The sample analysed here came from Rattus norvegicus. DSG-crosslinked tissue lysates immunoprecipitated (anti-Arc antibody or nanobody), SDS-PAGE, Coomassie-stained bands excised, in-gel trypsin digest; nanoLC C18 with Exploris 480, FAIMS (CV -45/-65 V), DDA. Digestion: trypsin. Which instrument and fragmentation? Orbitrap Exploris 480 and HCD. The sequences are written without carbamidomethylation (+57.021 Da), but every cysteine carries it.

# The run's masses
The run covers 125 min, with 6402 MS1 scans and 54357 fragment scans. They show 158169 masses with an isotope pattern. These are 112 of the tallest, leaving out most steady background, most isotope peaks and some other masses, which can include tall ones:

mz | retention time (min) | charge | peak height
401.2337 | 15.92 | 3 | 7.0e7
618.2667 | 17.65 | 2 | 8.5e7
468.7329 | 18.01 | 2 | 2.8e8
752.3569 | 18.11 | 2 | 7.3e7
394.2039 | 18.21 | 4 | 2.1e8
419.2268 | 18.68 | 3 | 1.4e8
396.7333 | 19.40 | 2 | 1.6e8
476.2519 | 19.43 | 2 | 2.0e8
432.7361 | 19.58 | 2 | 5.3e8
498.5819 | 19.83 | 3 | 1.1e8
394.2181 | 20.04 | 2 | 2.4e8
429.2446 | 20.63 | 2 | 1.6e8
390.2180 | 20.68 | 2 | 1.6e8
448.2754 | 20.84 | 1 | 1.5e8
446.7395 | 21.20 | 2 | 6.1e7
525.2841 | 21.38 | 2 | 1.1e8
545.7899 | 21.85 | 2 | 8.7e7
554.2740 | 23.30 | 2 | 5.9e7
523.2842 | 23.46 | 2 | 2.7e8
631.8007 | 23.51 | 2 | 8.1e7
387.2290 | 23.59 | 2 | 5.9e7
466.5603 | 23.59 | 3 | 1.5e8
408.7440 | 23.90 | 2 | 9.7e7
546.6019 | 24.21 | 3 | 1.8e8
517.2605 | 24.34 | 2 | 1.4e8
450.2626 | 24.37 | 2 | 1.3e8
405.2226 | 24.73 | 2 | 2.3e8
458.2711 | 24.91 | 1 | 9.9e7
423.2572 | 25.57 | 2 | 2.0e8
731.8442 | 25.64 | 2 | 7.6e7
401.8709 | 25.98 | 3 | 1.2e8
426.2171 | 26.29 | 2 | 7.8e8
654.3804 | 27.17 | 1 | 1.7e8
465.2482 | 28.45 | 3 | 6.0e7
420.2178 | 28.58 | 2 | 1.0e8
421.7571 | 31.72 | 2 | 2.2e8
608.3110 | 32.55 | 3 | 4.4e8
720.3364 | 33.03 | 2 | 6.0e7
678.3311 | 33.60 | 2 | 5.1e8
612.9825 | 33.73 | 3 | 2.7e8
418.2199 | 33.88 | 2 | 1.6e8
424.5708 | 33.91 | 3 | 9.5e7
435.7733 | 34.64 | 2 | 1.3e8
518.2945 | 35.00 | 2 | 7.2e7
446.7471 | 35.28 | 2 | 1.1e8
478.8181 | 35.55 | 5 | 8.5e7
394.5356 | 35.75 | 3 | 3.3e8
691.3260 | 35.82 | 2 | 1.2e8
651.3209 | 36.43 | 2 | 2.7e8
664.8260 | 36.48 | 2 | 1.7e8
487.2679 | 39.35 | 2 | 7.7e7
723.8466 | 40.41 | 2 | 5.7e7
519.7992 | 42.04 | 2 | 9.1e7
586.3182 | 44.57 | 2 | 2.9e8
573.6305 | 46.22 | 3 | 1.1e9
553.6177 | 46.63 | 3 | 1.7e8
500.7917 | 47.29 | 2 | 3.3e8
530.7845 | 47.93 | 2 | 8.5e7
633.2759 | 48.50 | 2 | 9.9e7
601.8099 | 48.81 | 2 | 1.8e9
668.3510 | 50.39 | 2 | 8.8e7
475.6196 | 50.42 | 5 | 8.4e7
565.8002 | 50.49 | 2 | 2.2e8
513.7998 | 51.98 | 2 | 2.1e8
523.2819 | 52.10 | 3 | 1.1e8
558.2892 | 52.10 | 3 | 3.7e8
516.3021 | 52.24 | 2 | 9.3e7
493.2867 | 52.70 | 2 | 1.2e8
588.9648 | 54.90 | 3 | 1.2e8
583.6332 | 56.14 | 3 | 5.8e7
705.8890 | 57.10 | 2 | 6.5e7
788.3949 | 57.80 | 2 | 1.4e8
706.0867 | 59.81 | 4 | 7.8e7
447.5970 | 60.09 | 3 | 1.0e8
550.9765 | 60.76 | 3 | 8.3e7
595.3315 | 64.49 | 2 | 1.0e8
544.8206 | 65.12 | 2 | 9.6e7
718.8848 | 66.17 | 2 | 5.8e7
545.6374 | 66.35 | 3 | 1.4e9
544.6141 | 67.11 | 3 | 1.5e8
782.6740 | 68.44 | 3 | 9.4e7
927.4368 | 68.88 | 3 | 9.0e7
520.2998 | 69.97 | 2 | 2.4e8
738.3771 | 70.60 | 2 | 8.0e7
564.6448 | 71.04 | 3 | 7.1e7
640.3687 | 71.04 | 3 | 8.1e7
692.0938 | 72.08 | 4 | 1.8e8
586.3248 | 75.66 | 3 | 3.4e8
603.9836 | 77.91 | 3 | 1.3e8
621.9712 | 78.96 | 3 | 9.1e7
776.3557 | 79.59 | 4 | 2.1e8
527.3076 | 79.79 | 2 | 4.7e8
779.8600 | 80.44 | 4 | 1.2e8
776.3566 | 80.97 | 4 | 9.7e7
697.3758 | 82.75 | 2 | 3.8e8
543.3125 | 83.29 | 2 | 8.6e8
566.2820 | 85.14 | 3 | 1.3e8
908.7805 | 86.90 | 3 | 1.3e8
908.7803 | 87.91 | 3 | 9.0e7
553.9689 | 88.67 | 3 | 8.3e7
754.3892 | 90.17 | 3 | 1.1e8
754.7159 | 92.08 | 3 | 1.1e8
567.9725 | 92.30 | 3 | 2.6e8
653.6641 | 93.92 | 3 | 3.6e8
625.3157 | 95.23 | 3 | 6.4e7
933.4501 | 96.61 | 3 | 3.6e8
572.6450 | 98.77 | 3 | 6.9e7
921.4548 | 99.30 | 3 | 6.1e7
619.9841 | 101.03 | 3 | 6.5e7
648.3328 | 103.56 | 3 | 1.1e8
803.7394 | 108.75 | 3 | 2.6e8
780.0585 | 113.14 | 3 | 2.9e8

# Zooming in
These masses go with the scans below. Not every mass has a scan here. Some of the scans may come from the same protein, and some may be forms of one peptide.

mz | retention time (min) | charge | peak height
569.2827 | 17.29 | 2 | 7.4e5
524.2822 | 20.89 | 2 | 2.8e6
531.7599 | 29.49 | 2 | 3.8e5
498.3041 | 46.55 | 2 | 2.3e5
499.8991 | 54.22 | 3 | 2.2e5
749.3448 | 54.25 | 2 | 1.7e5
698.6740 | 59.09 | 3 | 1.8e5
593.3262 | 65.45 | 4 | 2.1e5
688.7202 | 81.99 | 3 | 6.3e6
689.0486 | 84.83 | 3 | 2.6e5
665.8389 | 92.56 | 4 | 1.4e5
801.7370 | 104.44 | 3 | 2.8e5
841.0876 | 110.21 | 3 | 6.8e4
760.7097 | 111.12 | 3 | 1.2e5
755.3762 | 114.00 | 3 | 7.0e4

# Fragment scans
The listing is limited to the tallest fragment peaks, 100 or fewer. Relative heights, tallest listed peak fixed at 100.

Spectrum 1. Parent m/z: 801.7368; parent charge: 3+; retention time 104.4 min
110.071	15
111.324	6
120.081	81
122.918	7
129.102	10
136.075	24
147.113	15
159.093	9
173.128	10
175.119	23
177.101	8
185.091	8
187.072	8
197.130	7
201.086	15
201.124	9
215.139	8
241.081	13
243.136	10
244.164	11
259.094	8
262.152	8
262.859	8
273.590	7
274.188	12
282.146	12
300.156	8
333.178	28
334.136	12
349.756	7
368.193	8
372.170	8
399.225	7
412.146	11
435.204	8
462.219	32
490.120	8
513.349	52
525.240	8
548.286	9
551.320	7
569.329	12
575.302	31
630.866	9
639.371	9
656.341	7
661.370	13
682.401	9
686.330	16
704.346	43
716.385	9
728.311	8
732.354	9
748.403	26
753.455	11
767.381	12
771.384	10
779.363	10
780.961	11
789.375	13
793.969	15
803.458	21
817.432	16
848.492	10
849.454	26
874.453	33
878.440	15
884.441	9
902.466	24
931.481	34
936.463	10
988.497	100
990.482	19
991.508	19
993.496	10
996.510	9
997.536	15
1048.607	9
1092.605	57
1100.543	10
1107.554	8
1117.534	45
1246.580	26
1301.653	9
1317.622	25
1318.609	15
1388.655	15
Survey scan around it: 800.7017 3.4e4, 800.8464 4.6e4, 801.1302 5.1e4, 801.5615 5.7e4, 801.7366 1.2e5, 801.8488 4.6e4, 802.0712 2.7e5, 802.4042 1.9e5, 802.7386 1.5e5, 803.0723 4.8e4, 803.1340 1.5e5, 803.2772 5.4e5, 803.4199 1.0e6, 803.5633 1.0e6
Peak identities: {"120.081": "immonium F", "129.102": "y1-H2O", "147.113": "y1", "173.128": "TV-CO internal", "187.072": "b2", "201.086": "AE internal", "201.124": "TV internal", "215.139": "LE-CO internal", "241.081": "EE-H2O internal", "243.136": "LE internal", "259.094": "EE internal", "282.146": "PTT-H2O internal", "300.156": "PTT internal", "333.178": "y3", "334.136": "b3", "399.225": "PTTV internal", "462.219": "y4", "569.329": "PTTVGL internal", "575.302": "y5", "686.330": "y6-H2O", "704.346": "y6", "732.354": "b7", "789.375": "b8", "817.432": "y7", "874.453": "y8", "884.441": "b9-H2O", "902.466": "b9", "931.481": "y9", "988.497": "y10", "997.536": "b10-H2O", "1100.543": "y22-NH3++", "1117.534": "y11", "1246.580": "y12", "1317.622": "y13", "1388.655": "y14"}
Best match: ADFPTTVGLLAAEEGGGLELEGEK - 99%

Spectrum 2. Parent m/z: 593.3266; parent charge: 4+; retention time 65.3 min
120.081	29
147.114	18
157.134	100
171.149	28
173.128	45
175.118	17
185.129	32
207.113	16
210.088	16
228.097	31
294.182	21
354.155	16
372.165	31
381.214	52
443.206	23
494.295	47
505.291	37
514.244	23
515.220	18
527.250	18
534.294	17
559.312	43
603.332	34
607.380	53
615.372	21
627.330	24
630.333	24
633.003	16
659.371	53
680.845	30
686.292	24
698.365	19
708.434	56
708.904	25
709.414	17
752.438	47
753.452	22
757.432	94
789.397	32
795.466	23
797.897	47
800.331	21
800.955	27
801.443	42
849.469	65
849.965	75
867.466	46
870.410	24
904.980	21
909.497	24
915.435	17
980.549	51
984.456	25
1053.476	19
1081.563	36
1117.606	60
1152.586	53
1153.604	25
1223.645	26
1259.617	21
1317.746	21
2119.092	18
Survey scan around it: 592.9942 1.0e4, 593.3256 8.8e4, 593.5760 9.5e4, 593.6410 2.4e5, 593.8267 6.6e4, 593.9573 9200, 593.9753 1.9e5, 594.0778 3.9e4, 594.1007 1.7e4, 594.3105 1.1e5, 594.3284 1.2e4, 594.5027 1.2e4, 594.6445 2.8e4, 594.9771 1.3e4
Peak identities: {"175.118": "y1", "228.097": "b3-H2O", "381.214": "PSPV internal", "505.291": "y13+++", "534.294": "y14+++", "559.312": "y9++", "615.372": "y5", "659.371": "y11++", "708.904": "y12++", "752.438": "y6", "757.432": "y13++", "800.955": "y14++", "849.469": "y15++", "849.965": "y15++ iso1", "867.466": "y7", "904.980": "y16-NH3++", "980.549": "y8", "1117.606": "y9", "1317.746": "y11"}
Best match: GSTVSLQPSPVTVHIDHLVVER - 99%

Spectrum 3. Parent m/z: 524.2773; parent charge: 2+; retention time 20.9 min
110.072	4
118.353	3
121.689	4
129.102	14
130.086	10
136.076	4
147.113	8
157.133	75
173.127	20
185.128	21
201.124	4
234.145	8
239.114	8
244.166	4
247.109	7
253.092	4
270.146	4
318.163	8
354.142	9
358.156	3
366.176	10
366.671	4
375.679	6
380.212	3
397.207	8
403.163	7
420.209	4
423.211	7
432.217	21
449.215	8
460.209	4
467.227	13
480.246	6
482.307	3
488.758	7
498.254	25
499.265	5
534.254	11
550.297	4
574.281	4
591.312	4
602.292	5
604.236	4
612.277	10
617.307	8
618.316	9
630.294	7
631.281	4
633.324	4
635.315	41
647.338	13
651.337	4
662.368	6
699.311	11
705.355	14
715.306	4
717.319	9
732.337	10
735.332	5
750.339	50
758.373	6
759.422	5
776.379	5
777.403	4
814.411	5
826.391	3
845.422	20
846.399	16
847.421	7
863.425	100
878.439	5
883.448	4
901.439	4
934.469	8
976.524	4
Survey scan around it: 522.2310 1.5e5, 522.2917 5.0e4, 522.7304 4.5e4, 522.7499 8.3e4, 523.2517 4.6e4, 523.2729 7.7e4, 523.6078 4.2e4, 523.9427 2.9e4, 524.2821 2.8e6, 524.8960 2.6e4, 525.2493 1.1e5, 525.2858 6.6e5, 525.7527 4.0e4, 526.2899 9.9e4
Peak identities: {"110.072": "immonium H", "129.102": "y1-H2O", "130.086": "y1-NH3", "136.076": "immonium Y", "147.113": "y1", "157.133": "a2", "185.128": "b2", "234.145": "y2", "239.114": "HT internal", "253.092": "DH internal", "318.163": "y5++", "354.142": "DHT internal", "366.176": "LDH internal", "366.671": "y6-H2O++", "375.679": "y6++", "397.207": "y3", "423.211": "y7-H2O++", "432.217": "y7++", "467.227": "LDHT internal", "480.246": "y4-H2O", "488.758": "y8++", "498.254": "y4", "550.297": "b5", "617.307": "y5-H2O", "635.315": "y5", "651.337": "b6", "732.337": "y6-H2O", "750.339": "y6", "814.411": "b7", "845.422": "y7-H2O", "846.399": "y7-NH3", "863.425": "y7", "901.439": "b8"}
Best match: AILDHTYSK - 99%

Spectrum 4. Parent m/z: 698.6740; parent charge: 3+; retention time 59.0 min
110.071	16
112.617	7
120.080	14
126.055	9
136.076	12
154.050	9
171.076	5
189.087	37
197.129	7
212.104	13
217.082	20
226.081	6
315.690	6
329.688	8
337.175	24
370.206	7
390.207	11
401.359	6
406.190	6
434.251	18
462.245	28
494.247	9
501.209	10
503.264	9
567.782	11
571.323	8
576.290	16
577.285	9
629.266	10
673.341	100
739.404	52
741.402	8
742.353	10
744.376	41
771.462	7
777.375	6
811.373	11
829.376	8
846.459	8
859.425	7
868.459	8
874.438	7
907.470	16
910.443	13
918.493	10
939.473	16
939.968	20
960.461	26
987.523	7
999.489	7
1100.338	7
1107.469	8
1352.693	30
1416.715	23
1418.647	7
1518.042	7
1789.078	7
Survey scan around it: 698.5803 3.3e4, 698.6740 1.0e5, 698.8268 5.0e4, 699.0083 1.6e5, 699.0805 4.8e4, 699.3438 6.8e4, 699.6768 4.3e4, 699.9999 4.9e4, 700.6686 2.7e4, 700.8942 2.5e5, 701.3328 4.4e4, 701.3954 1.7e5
Peak identities: {"110.071": "immonium H", "189.087": "a2", "197.129": "PV internal", "212.104": "PN internal", "217.082": "b2", "337.175": "y5++", "390.207": "y3", "462.245": "PNLH internal", "567.782": "b10++", "576.290": "y4", "673.341": "y5", "744.376": "y6", "777.375": "y13++", "874.438": "b8", "907.470": "y16-CH4SO++", "939.473": "y16++", "939.968": "y16++ iso1", "960.461": "y8", "987.523": "b9", "1107.469": "y9", "1352.693": "y12-CH4SO", "1416.715": "y12"}
Best match: SEPNLHPVLM(ox)SEAPWNTR - 99%

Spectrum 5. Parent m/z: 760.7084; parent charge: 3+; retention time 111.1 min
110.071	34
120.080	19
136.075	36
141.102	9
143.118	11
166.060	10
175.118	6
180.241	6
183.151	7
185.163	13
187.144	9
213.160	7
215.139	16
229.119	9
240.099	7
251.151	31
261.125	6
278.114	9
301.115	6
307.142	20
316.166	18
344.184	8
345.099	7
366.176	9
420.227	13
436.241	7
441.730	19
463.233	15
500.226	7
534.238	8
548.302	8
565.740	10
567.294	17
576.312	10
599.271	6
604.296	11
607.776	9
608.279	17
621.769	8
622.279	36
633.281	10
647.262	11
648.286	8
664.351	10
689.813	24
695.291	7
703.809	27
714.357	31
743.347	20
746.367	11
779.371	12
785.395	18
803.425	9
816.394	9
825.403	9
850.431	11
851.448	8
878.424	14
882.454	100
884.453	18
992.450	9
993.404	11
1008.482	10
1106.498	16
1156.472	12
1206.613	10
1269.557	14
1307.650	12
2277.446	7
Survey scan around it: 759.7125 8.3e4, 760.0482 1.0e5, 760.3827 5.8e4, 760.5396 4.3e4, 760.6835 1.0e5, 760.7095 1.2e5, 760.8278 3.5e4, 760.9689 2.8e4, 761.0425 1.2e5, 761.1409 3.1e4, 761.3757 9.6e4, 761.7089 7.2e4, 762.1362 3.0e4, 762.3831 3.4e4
Peak identities: {"120.080": "immonium F", "136.075": "immonium Y", "187.144": "a2", "215.139": "b2", "307.142": "y2", "316.166": "PAF internal", "344.184": "b3", "420.227": "y3", "441.730": "y7++", "463.233": "PAFF internal", "567.294": "y4", "604.296": "b5", "714.357": "y5", "785.395": "y6", "882.454": "y7", "1008.482": "b8"}
Best match: LTELM(ox)FEQYNIPAFFLCK - 99%

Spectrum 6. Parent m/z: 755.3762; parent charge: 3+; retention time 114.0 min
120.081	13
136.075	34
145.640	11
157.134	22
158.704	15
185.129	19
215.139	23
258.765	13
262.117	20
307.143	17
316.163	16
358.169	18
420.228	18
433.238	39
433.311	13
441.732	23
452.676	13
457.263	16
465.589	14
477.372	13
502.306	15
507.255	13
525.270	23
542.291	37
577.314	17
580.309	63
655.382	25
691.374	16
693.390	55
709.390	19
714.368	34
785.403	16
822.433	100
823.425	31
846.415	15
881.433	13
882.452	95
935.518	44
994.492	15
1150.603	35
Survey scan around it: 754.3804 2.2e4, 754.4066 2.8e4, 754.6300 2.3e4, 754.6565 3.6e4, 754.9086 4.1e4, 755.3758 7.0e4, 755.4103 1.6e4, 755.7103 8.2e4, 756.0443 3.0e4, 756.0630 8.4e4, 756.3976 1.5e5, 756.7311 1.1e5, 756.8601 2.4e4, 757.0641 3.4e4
Against scan 5, the neutral mass is about 16.00 Da lighter. Recurring here: that scan's b2, y2, y3, y5, y6, y7 and y7++.
Peak identities: {"120.081": "immonium F", "136.075": "immonium Y", "215.139": "b2", "307.143": "y2", "420.228": "y3", "441.732": "y7++", "457.263": "b4", "714.368": "y5", "785.403": "y6", "846.415": "b7-H2O", "882.452": "y7"}
Best match: LTELMFEQYNIPAFFLCK - 90%

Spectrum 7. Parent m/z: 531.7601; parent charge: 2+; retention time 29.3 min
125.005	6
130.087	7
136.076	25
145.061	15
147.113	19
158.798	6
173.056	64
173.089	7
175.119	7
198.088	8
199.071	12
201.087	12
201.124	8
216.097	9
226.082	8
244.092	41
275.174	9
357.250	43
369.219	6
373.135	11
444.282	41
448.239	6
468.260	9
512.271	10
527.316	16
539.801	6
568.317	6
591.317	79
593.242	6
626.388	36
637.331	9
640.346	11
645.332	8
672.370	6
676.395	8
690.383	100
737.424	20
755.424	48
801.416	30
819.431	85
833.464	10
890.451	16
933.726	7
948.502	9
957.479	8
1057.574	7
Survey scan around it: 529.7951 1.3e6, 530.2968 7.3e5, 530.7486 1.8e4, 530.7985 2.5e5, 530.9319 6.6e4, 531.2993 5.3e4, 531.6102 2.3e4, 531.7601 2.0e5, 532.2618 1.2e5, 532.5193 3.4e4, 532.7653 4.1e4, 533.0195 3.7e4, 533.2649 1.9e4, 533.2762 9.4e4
Peak identities: {"130.087": "y1-NH3", "145.061": "a2", "147.113": "y1", "173.056": "b2", "201.087": "AE internal", "216.097": "a3", "226.082": "b3-H2O", "244.092": "b3", "357.250": "y3", "373.135": "b4", "444.282": "y4", "527.316": "y5-CH4SO", "591.317": "y5", "626.388": "y6-CH4SO", "672.370": "y6-H2O", "690.383": "y6", "801.416": "y7-H2O", "819.431": "y7"}
Best match: DGAEVM(ox)SPLK - 99%

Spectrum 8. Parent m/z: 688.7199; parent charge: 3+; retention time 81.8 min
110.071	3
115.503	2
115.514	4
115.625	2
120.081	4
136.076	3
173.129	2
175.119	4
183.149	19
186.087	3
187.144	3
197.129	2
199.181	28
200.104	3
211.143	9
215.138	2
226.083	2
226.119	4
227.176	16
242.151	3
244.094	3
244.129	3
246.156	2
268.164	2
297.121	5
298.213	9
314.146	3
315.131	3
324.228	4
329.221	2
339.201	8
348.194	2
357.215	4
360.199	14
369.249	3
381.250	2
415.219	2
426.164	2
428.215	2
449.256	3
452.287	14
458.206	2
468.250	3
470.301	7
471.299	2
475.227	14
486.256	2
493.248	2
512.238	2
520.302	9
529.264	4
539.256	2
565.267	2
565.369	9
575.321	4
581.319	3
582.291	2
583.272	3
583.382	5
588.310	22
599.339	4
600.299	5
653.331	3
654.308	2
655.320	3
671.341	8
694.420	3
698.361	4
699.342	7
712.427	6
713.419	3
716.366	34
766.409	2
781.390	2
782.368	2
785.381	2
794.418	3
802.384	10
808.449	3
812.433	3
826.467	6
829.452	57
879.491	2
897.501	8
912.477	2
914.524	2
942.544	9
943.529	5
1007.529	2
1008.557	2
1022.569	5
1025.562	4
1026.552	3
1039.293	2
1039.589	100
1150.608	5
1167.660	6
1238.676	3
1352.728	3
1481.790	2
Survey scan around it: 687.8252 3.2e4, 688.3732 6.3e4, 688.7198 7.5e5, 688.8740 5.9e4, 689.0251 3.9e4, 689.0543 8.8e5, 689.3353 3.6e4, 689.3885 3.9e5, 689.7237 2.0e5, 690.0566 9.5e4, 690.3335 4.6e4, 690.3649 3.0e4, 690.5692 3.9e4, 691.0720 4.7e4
Peak identities: {"175.119": "y1", "183.149": "PI-CO internal", "186.087": "NA internal", "187.144": "TI-CO internal", "197.129": "TI-H2O internal", "199.181": "a2", "200.104": "AQ internal", "211.143": "PI internal", "215.138": "TI internal", "226.083": "EN-H2O internal", "226.119": "QP internal", "227.176": "b2", "242.151": "LQ internal", "244.094": "EN internal", "244.129": "AAT internal", "246.156": "y2", "297.121": "ENA-H2O internal", "298.213": "b3", "314.146": "NAQ internal", "315.131": "ENA internal", "324.228": "PIL internal", "339.201": "QPI internal", "357.215": "IAAT internal", "360.199": "y3", "369.249": "b4", "415.219": "ATIE internal", "428.215": "IENA internal", "452.287": "b5-H2O", "470.301": "b5", "475.227": "y4", "520.302": "y9++", "565.369": "b6-H2O", "575.321": "y10-H2O++", "583.382": "b6", "588.310": "y5", "694.420": "b7-H2O", "698.361": "y6-H2O", "699.342": "y6-NH3", "712.427": "b7", "716.366": "y6", "808.449": "b8-H2O", "812.433": "y7-NH3", "826.467": "b8", "829.452": "y7", "879.491": "b9-H2O", "897.501": "b9", "942.544": "y8", "1022.569": "y9-NH3", "1025.562": "b10", "1039.589": "y9", "1238.676": "y11", "1352.728": "y12"}
Best match: IIAATIENAQPILQIDNAR - 99%

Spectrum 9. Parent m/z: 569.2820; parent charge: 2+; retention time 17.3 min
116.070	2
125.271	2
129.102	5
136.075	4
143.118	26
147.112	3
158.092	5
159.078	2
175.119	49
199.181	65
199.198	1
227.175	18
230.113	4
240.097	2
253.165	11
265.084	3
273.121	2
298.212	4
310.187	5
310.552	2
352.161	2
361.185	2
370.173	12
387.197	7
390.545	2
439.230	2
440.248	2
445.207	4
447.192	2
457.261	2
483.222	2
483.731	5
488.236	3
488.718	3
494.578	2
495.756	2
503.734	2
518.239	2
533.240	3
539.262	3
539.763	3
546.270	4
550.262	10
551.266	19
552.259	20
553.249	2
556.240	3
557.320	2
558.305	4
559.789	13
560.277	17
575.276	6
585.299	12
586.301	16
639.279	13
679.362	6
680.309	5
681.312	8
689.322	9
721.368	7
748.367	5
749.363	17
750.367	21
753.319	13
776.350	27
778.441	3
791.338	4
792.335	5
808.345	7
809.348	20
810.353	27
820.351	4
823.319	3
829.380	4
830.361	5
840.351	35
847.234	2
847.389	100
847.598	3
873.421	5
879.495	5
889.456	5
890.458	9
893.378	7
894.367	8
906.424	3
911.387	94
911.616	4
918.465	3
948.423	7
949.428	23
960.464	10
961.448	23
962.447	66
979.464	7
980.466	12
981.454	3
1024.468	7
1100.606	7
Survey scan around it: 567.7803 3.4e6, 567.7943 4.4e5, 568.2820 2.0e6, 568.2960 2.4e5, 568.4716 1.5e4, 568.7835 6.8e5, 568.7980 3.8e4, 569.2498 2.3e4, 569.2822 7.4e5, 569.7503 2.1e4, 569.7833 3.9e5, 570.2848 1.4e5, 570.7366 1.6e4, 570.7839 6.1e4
Peak identities: {"158.092": "y1-NH3", "175.119": "y1", "199.181": "a2", "227.175": "b2", "273.121": "ASN internal", "298.212": "b3", "387.197": "y3-CH4SO", "447.192": "y8-H2O++", "503.734": "y9-H2O++", "560.277": "parent-H2O++", "575.276": "y5-CH4SO", "639.279": "y5", "689.322": "y6-CH4SO", "753.319": "y6", "776.350": "y7-CH4SO", "823.319": "y7-NH3", "840.351": "y7", "847.389": "y8-CH4SO", "893.378": "y8-H2O", "894.367": "y8-NH3", "911.387": "y8", "1024.468": "y9"}
Best match: LIASNSTM(ox)ER - 99%

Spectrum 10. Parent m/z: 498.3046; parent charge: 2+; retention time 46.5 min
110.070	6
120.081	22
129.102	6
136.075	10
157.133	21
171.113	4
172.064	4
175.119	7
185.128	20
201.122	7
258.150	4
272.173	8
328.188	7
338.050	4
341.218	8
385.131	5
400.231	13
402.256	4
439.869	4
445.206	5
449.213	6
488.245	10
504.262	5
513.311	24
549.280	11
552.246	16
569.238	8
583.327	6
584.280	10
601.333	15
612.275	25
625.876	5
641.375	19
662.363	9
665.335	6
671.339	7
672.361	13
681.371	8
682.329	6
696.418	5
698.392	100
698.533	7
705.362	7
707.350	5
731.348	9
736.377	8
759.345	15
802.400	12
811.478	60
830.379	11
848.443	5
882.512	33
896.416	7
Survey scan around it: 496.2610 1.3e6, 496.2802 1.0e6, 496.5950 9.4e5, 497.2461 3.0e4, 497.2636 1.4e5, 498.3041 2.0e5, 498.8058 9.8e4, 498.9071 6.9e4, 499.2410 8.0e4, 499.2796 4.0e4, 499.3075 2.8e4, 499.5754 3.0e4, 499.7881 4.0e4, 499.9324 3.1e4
Peak identities: {"157.133": "a2", "171.113": "LG internal", "185.128": "b2", "272.173": "y2", "400.231": "y3", "513.311": "y4", "641.375": "y5", "681.371": "y6-NH3", "698.392": "y6", "811.478": "y7", "882.512": "y8"}
Best match: LALGQLQRP - 99%

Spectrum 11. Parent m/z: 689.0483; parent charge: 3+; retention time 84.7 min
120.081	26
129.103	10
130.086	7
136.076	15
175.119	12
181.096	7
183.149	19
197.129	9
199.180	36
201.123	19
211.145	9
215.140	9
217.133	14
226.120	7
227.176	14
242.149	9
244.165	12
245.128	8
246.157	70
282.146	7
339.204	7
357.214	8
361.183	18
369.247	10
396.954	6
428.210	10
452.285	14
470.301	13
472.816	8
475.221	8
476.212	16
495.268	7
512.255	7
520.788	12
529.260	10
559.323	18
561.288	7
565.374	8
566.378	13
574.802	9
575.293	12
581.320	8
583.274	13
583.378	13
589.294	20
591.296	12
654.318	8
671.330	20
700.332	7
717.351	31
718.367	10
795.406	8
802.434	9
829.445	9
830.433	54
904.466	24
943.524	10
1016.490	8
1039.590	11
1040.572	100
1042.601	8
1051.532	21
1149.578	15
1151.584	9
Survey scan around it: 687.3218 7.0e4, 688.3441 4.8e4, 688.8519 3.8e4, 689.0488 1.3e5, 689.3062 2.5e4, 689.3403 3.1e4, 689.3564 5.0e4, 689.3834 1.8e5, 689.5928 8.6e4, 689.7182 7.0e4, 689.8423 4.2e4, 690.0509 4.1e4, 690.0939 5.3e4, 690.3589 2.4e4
Relative to scan 8, the neutral mass is about 0.99 Da heavier. Recurring here: scan 8's b2, b4, b5, b6, y1 and y2. Moved by the same mass: that scan's y3 to 361.183, y4 to 476.212, y5 to 589.294, y6 to 717.351, y7 to 830.433.
Peak identities: {"175.119": "y1", "181.096": "y3++", "183.149": "PI-CO internal", "197.129": "TI-H2O internal", "199.180": "a2", "211.145": "PI internal", "215.140": "TI internal", "226.120": "QP internal", "227.176": "b2", "242.149": "LQ internal", "246.157": "y2", "339.204": "QPI internal", "357.214": "IAAT internal", "361.183": "y3", "369.247": "b4", "452.285": "b5-H2O", "470.301": "b5", "476.212": "y4", "520.788": "y9++", "565.374": "b6-H2O", "583.378": "b6", "589.294": "y5", "700.332": "y6-NH3", "717.351": "y6", "830.433": "y7", "943.524": "y8", "1040.572": "y9", "1151.584": "y10-NH3"}
Best match: IIAATIENAQPILQIDN(deam)AR - 99%

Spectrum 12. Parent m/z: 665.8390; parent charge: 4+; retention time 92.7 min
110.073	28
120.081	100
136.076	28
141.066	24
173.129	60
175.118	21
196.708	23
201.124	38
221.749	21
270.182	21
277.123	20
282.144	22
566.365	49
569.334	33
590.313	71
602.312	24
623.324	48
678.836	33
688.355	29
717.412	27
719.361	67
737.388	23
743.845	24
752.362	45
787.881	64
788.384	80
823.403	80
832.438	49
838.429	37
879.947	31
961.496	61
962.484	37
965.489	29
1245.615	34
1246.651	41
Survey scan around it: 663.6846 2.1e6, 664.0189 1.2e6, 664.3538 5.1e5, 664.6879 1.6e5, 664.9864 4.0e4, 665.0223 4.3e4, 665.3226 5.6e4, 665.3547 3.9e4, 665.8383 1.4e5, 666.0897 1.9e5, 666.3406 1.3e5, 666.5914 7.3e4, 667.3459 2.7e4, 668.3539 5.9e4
Relative to scan 1, the neutral mass is about 257.14 Da heavier. Moved by the same mass: scan 1's y3 to 590.313 (y5 here), y4 to 719.361 (y6 here), y5 to 832.438 (y7 here), y6 to 961.496 (y8 here), y10 to 1245.615 (y12 here).
Peak identities: {"120.081": "immonium F", "173.129": "TV-CO internal", "201.124": "TV internal", "270.182": "VGL internal", "569.334": "PTTVGL internal", "590.313": "y5", "623.324": "y12++", "678.836": "y13-H2O++", "719.361": "y6", "743.845": "y14-NH3++", "752.362": "y14++", "787.881": "y15++", "788.384": "y15++ iso1", "823.403": "y16++", "832.438": "y7", "879.947": "y17++", "961.496": "y8", "1245.615": "y12"}
Best match: ADFPTTVGLLAAEEGGGLELEGEKEK - 90%

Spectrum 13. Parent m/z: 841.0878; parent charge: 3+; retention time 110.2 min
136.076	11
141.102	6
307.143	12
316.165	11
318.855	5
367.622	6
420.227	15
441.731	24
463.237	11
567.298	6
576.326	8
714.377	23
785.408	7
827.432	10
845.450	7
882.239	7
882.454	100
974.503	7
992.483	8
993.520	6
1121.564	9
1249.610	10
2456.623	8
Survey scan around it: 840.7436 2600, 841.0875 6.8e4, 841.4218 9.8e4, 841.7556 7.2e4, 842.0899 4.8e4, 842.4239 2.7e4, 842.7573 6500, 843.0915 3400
Against scan 6, the neutral mass is about 257.13 Da heavier. Shared peaks include scan 6's y2, y3, y5, y6, y7 and y7++.
Peak identities: {"136.076": "immonium Y", "307.143": "y2", "316.165": "PAF internal", "420.227": "y3", "441.731": "y7++", "463.237": "PAFF internal", "567.298": "y4", "714.377": "y5", "785.408": "y6", "827.432": "b7-H2O", "845.450": "b7", "882.454": "y7", "974.503": "b8-H2O", "1121.564": "b9", "1249.610": "b10"}
Best match: EKLTELMFEQYNIPAFFLCK - 90%

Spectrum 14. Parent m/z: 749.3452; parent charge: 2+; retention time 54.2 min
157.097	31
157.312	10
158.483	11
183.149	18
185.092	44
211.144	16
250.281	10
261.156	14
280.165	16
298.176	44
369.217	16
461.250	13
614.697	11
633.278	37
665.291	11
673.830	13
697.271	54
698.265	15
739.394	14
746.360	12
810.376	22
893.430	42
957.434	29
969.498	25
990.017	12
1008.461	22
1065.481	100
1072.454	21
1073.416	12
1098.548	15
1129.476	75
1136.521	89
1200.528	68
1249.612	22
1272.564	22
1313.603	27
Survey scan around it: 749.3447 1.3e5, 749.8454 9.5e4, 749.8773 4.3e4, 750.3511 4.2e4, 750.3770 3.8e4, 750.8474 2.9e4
Peak identities: {"157.097": "a2", "183.149": "PL-CO internal", "185.092": "b2", "211.144": "PL internal", "280.165": "b3-H2O", "298.176": "b3", "369.217": "b4", "633.278": "y5-CH4SO", "697.271": "y5", "746.360": "y6-CH4SO", "893.430": "y7-CH4SO", "957.434": "y7", "1008.461": "y8-CH4SO", "1065.481": "y9-CH4SO", "1072.454": "y8", "1129.476": "y9", "1136.521": "y10-CH4SO", "1200.528": "y10", "1313.603": "y11"}
Best match: SPLAGDFISM(ox)QCR - 99%

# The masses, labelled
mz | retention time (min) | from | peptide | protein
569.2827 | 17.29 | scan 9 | LIASNSTM(ox)ER | Actl6b
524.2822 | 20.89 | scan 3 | AILDHTYSK | Actl6b
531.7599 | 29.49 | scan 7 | DGAEVM(ox)SPLK | Actl6b
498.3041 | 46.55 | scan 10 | LALGQLQRP | Bltp3b
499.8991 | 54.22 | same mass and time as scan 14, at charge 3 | SPLAGDFISM(ox)QCR | Actl6b
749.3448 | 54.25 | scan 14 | SPLAGDFISM(ox)QCR | Actl6b
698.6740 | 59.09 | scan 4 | SEPNLHPVLM(ox)SEAPWNTR | Actl6b
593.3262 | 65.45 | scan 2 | GSTVSLQPSPVTVHIDHLVVER | Bltp3b
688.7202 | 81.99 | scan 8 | IIAATIENAQPILQIDNAR | KRT16 of Homo sapiens (or a close relative), a contaminant
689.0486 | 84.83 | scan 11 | IIAATIENAQPILQIDN(deam)AR | KRT16 of Homo sapiens (or a close relative), a contaminant
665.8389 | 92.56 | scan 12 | ADFPTTVGLLAAEEGGGLELEGEKEK | Actl6b
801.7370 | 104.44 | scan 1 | ADFPTTVGLLAAEEGGGLELEGEK | Actl6b
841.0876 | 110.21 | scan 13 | EKLTELMFEQYNIPAFFLCK | Actl6b
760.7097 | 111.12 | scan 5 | LTELM(ox)FEQYNIPAFFLCK | Actl6b
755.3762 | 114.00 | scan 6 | LTELMFEQYNIPAFFLCK | Actl6b

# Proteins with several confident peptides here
- Scans 1, 3, 4, 5, 6, 7, 9, 12, 13 and 14: 9 peptides of Actin-like protein 6B (Actl6b, P86173). These scans cover residues 35-60, 77-86, 98-106, 110-127, 131-150, 192-204 and 377-386 of its 426 residues.
- Scans 2 and 10: 2 peptides of Similar to CG31653-PA, isoform CRA_a (Bltp3b, A6IFS5). These scans cover residues 1328-1349 and 1459-1467 of its 1467 residues.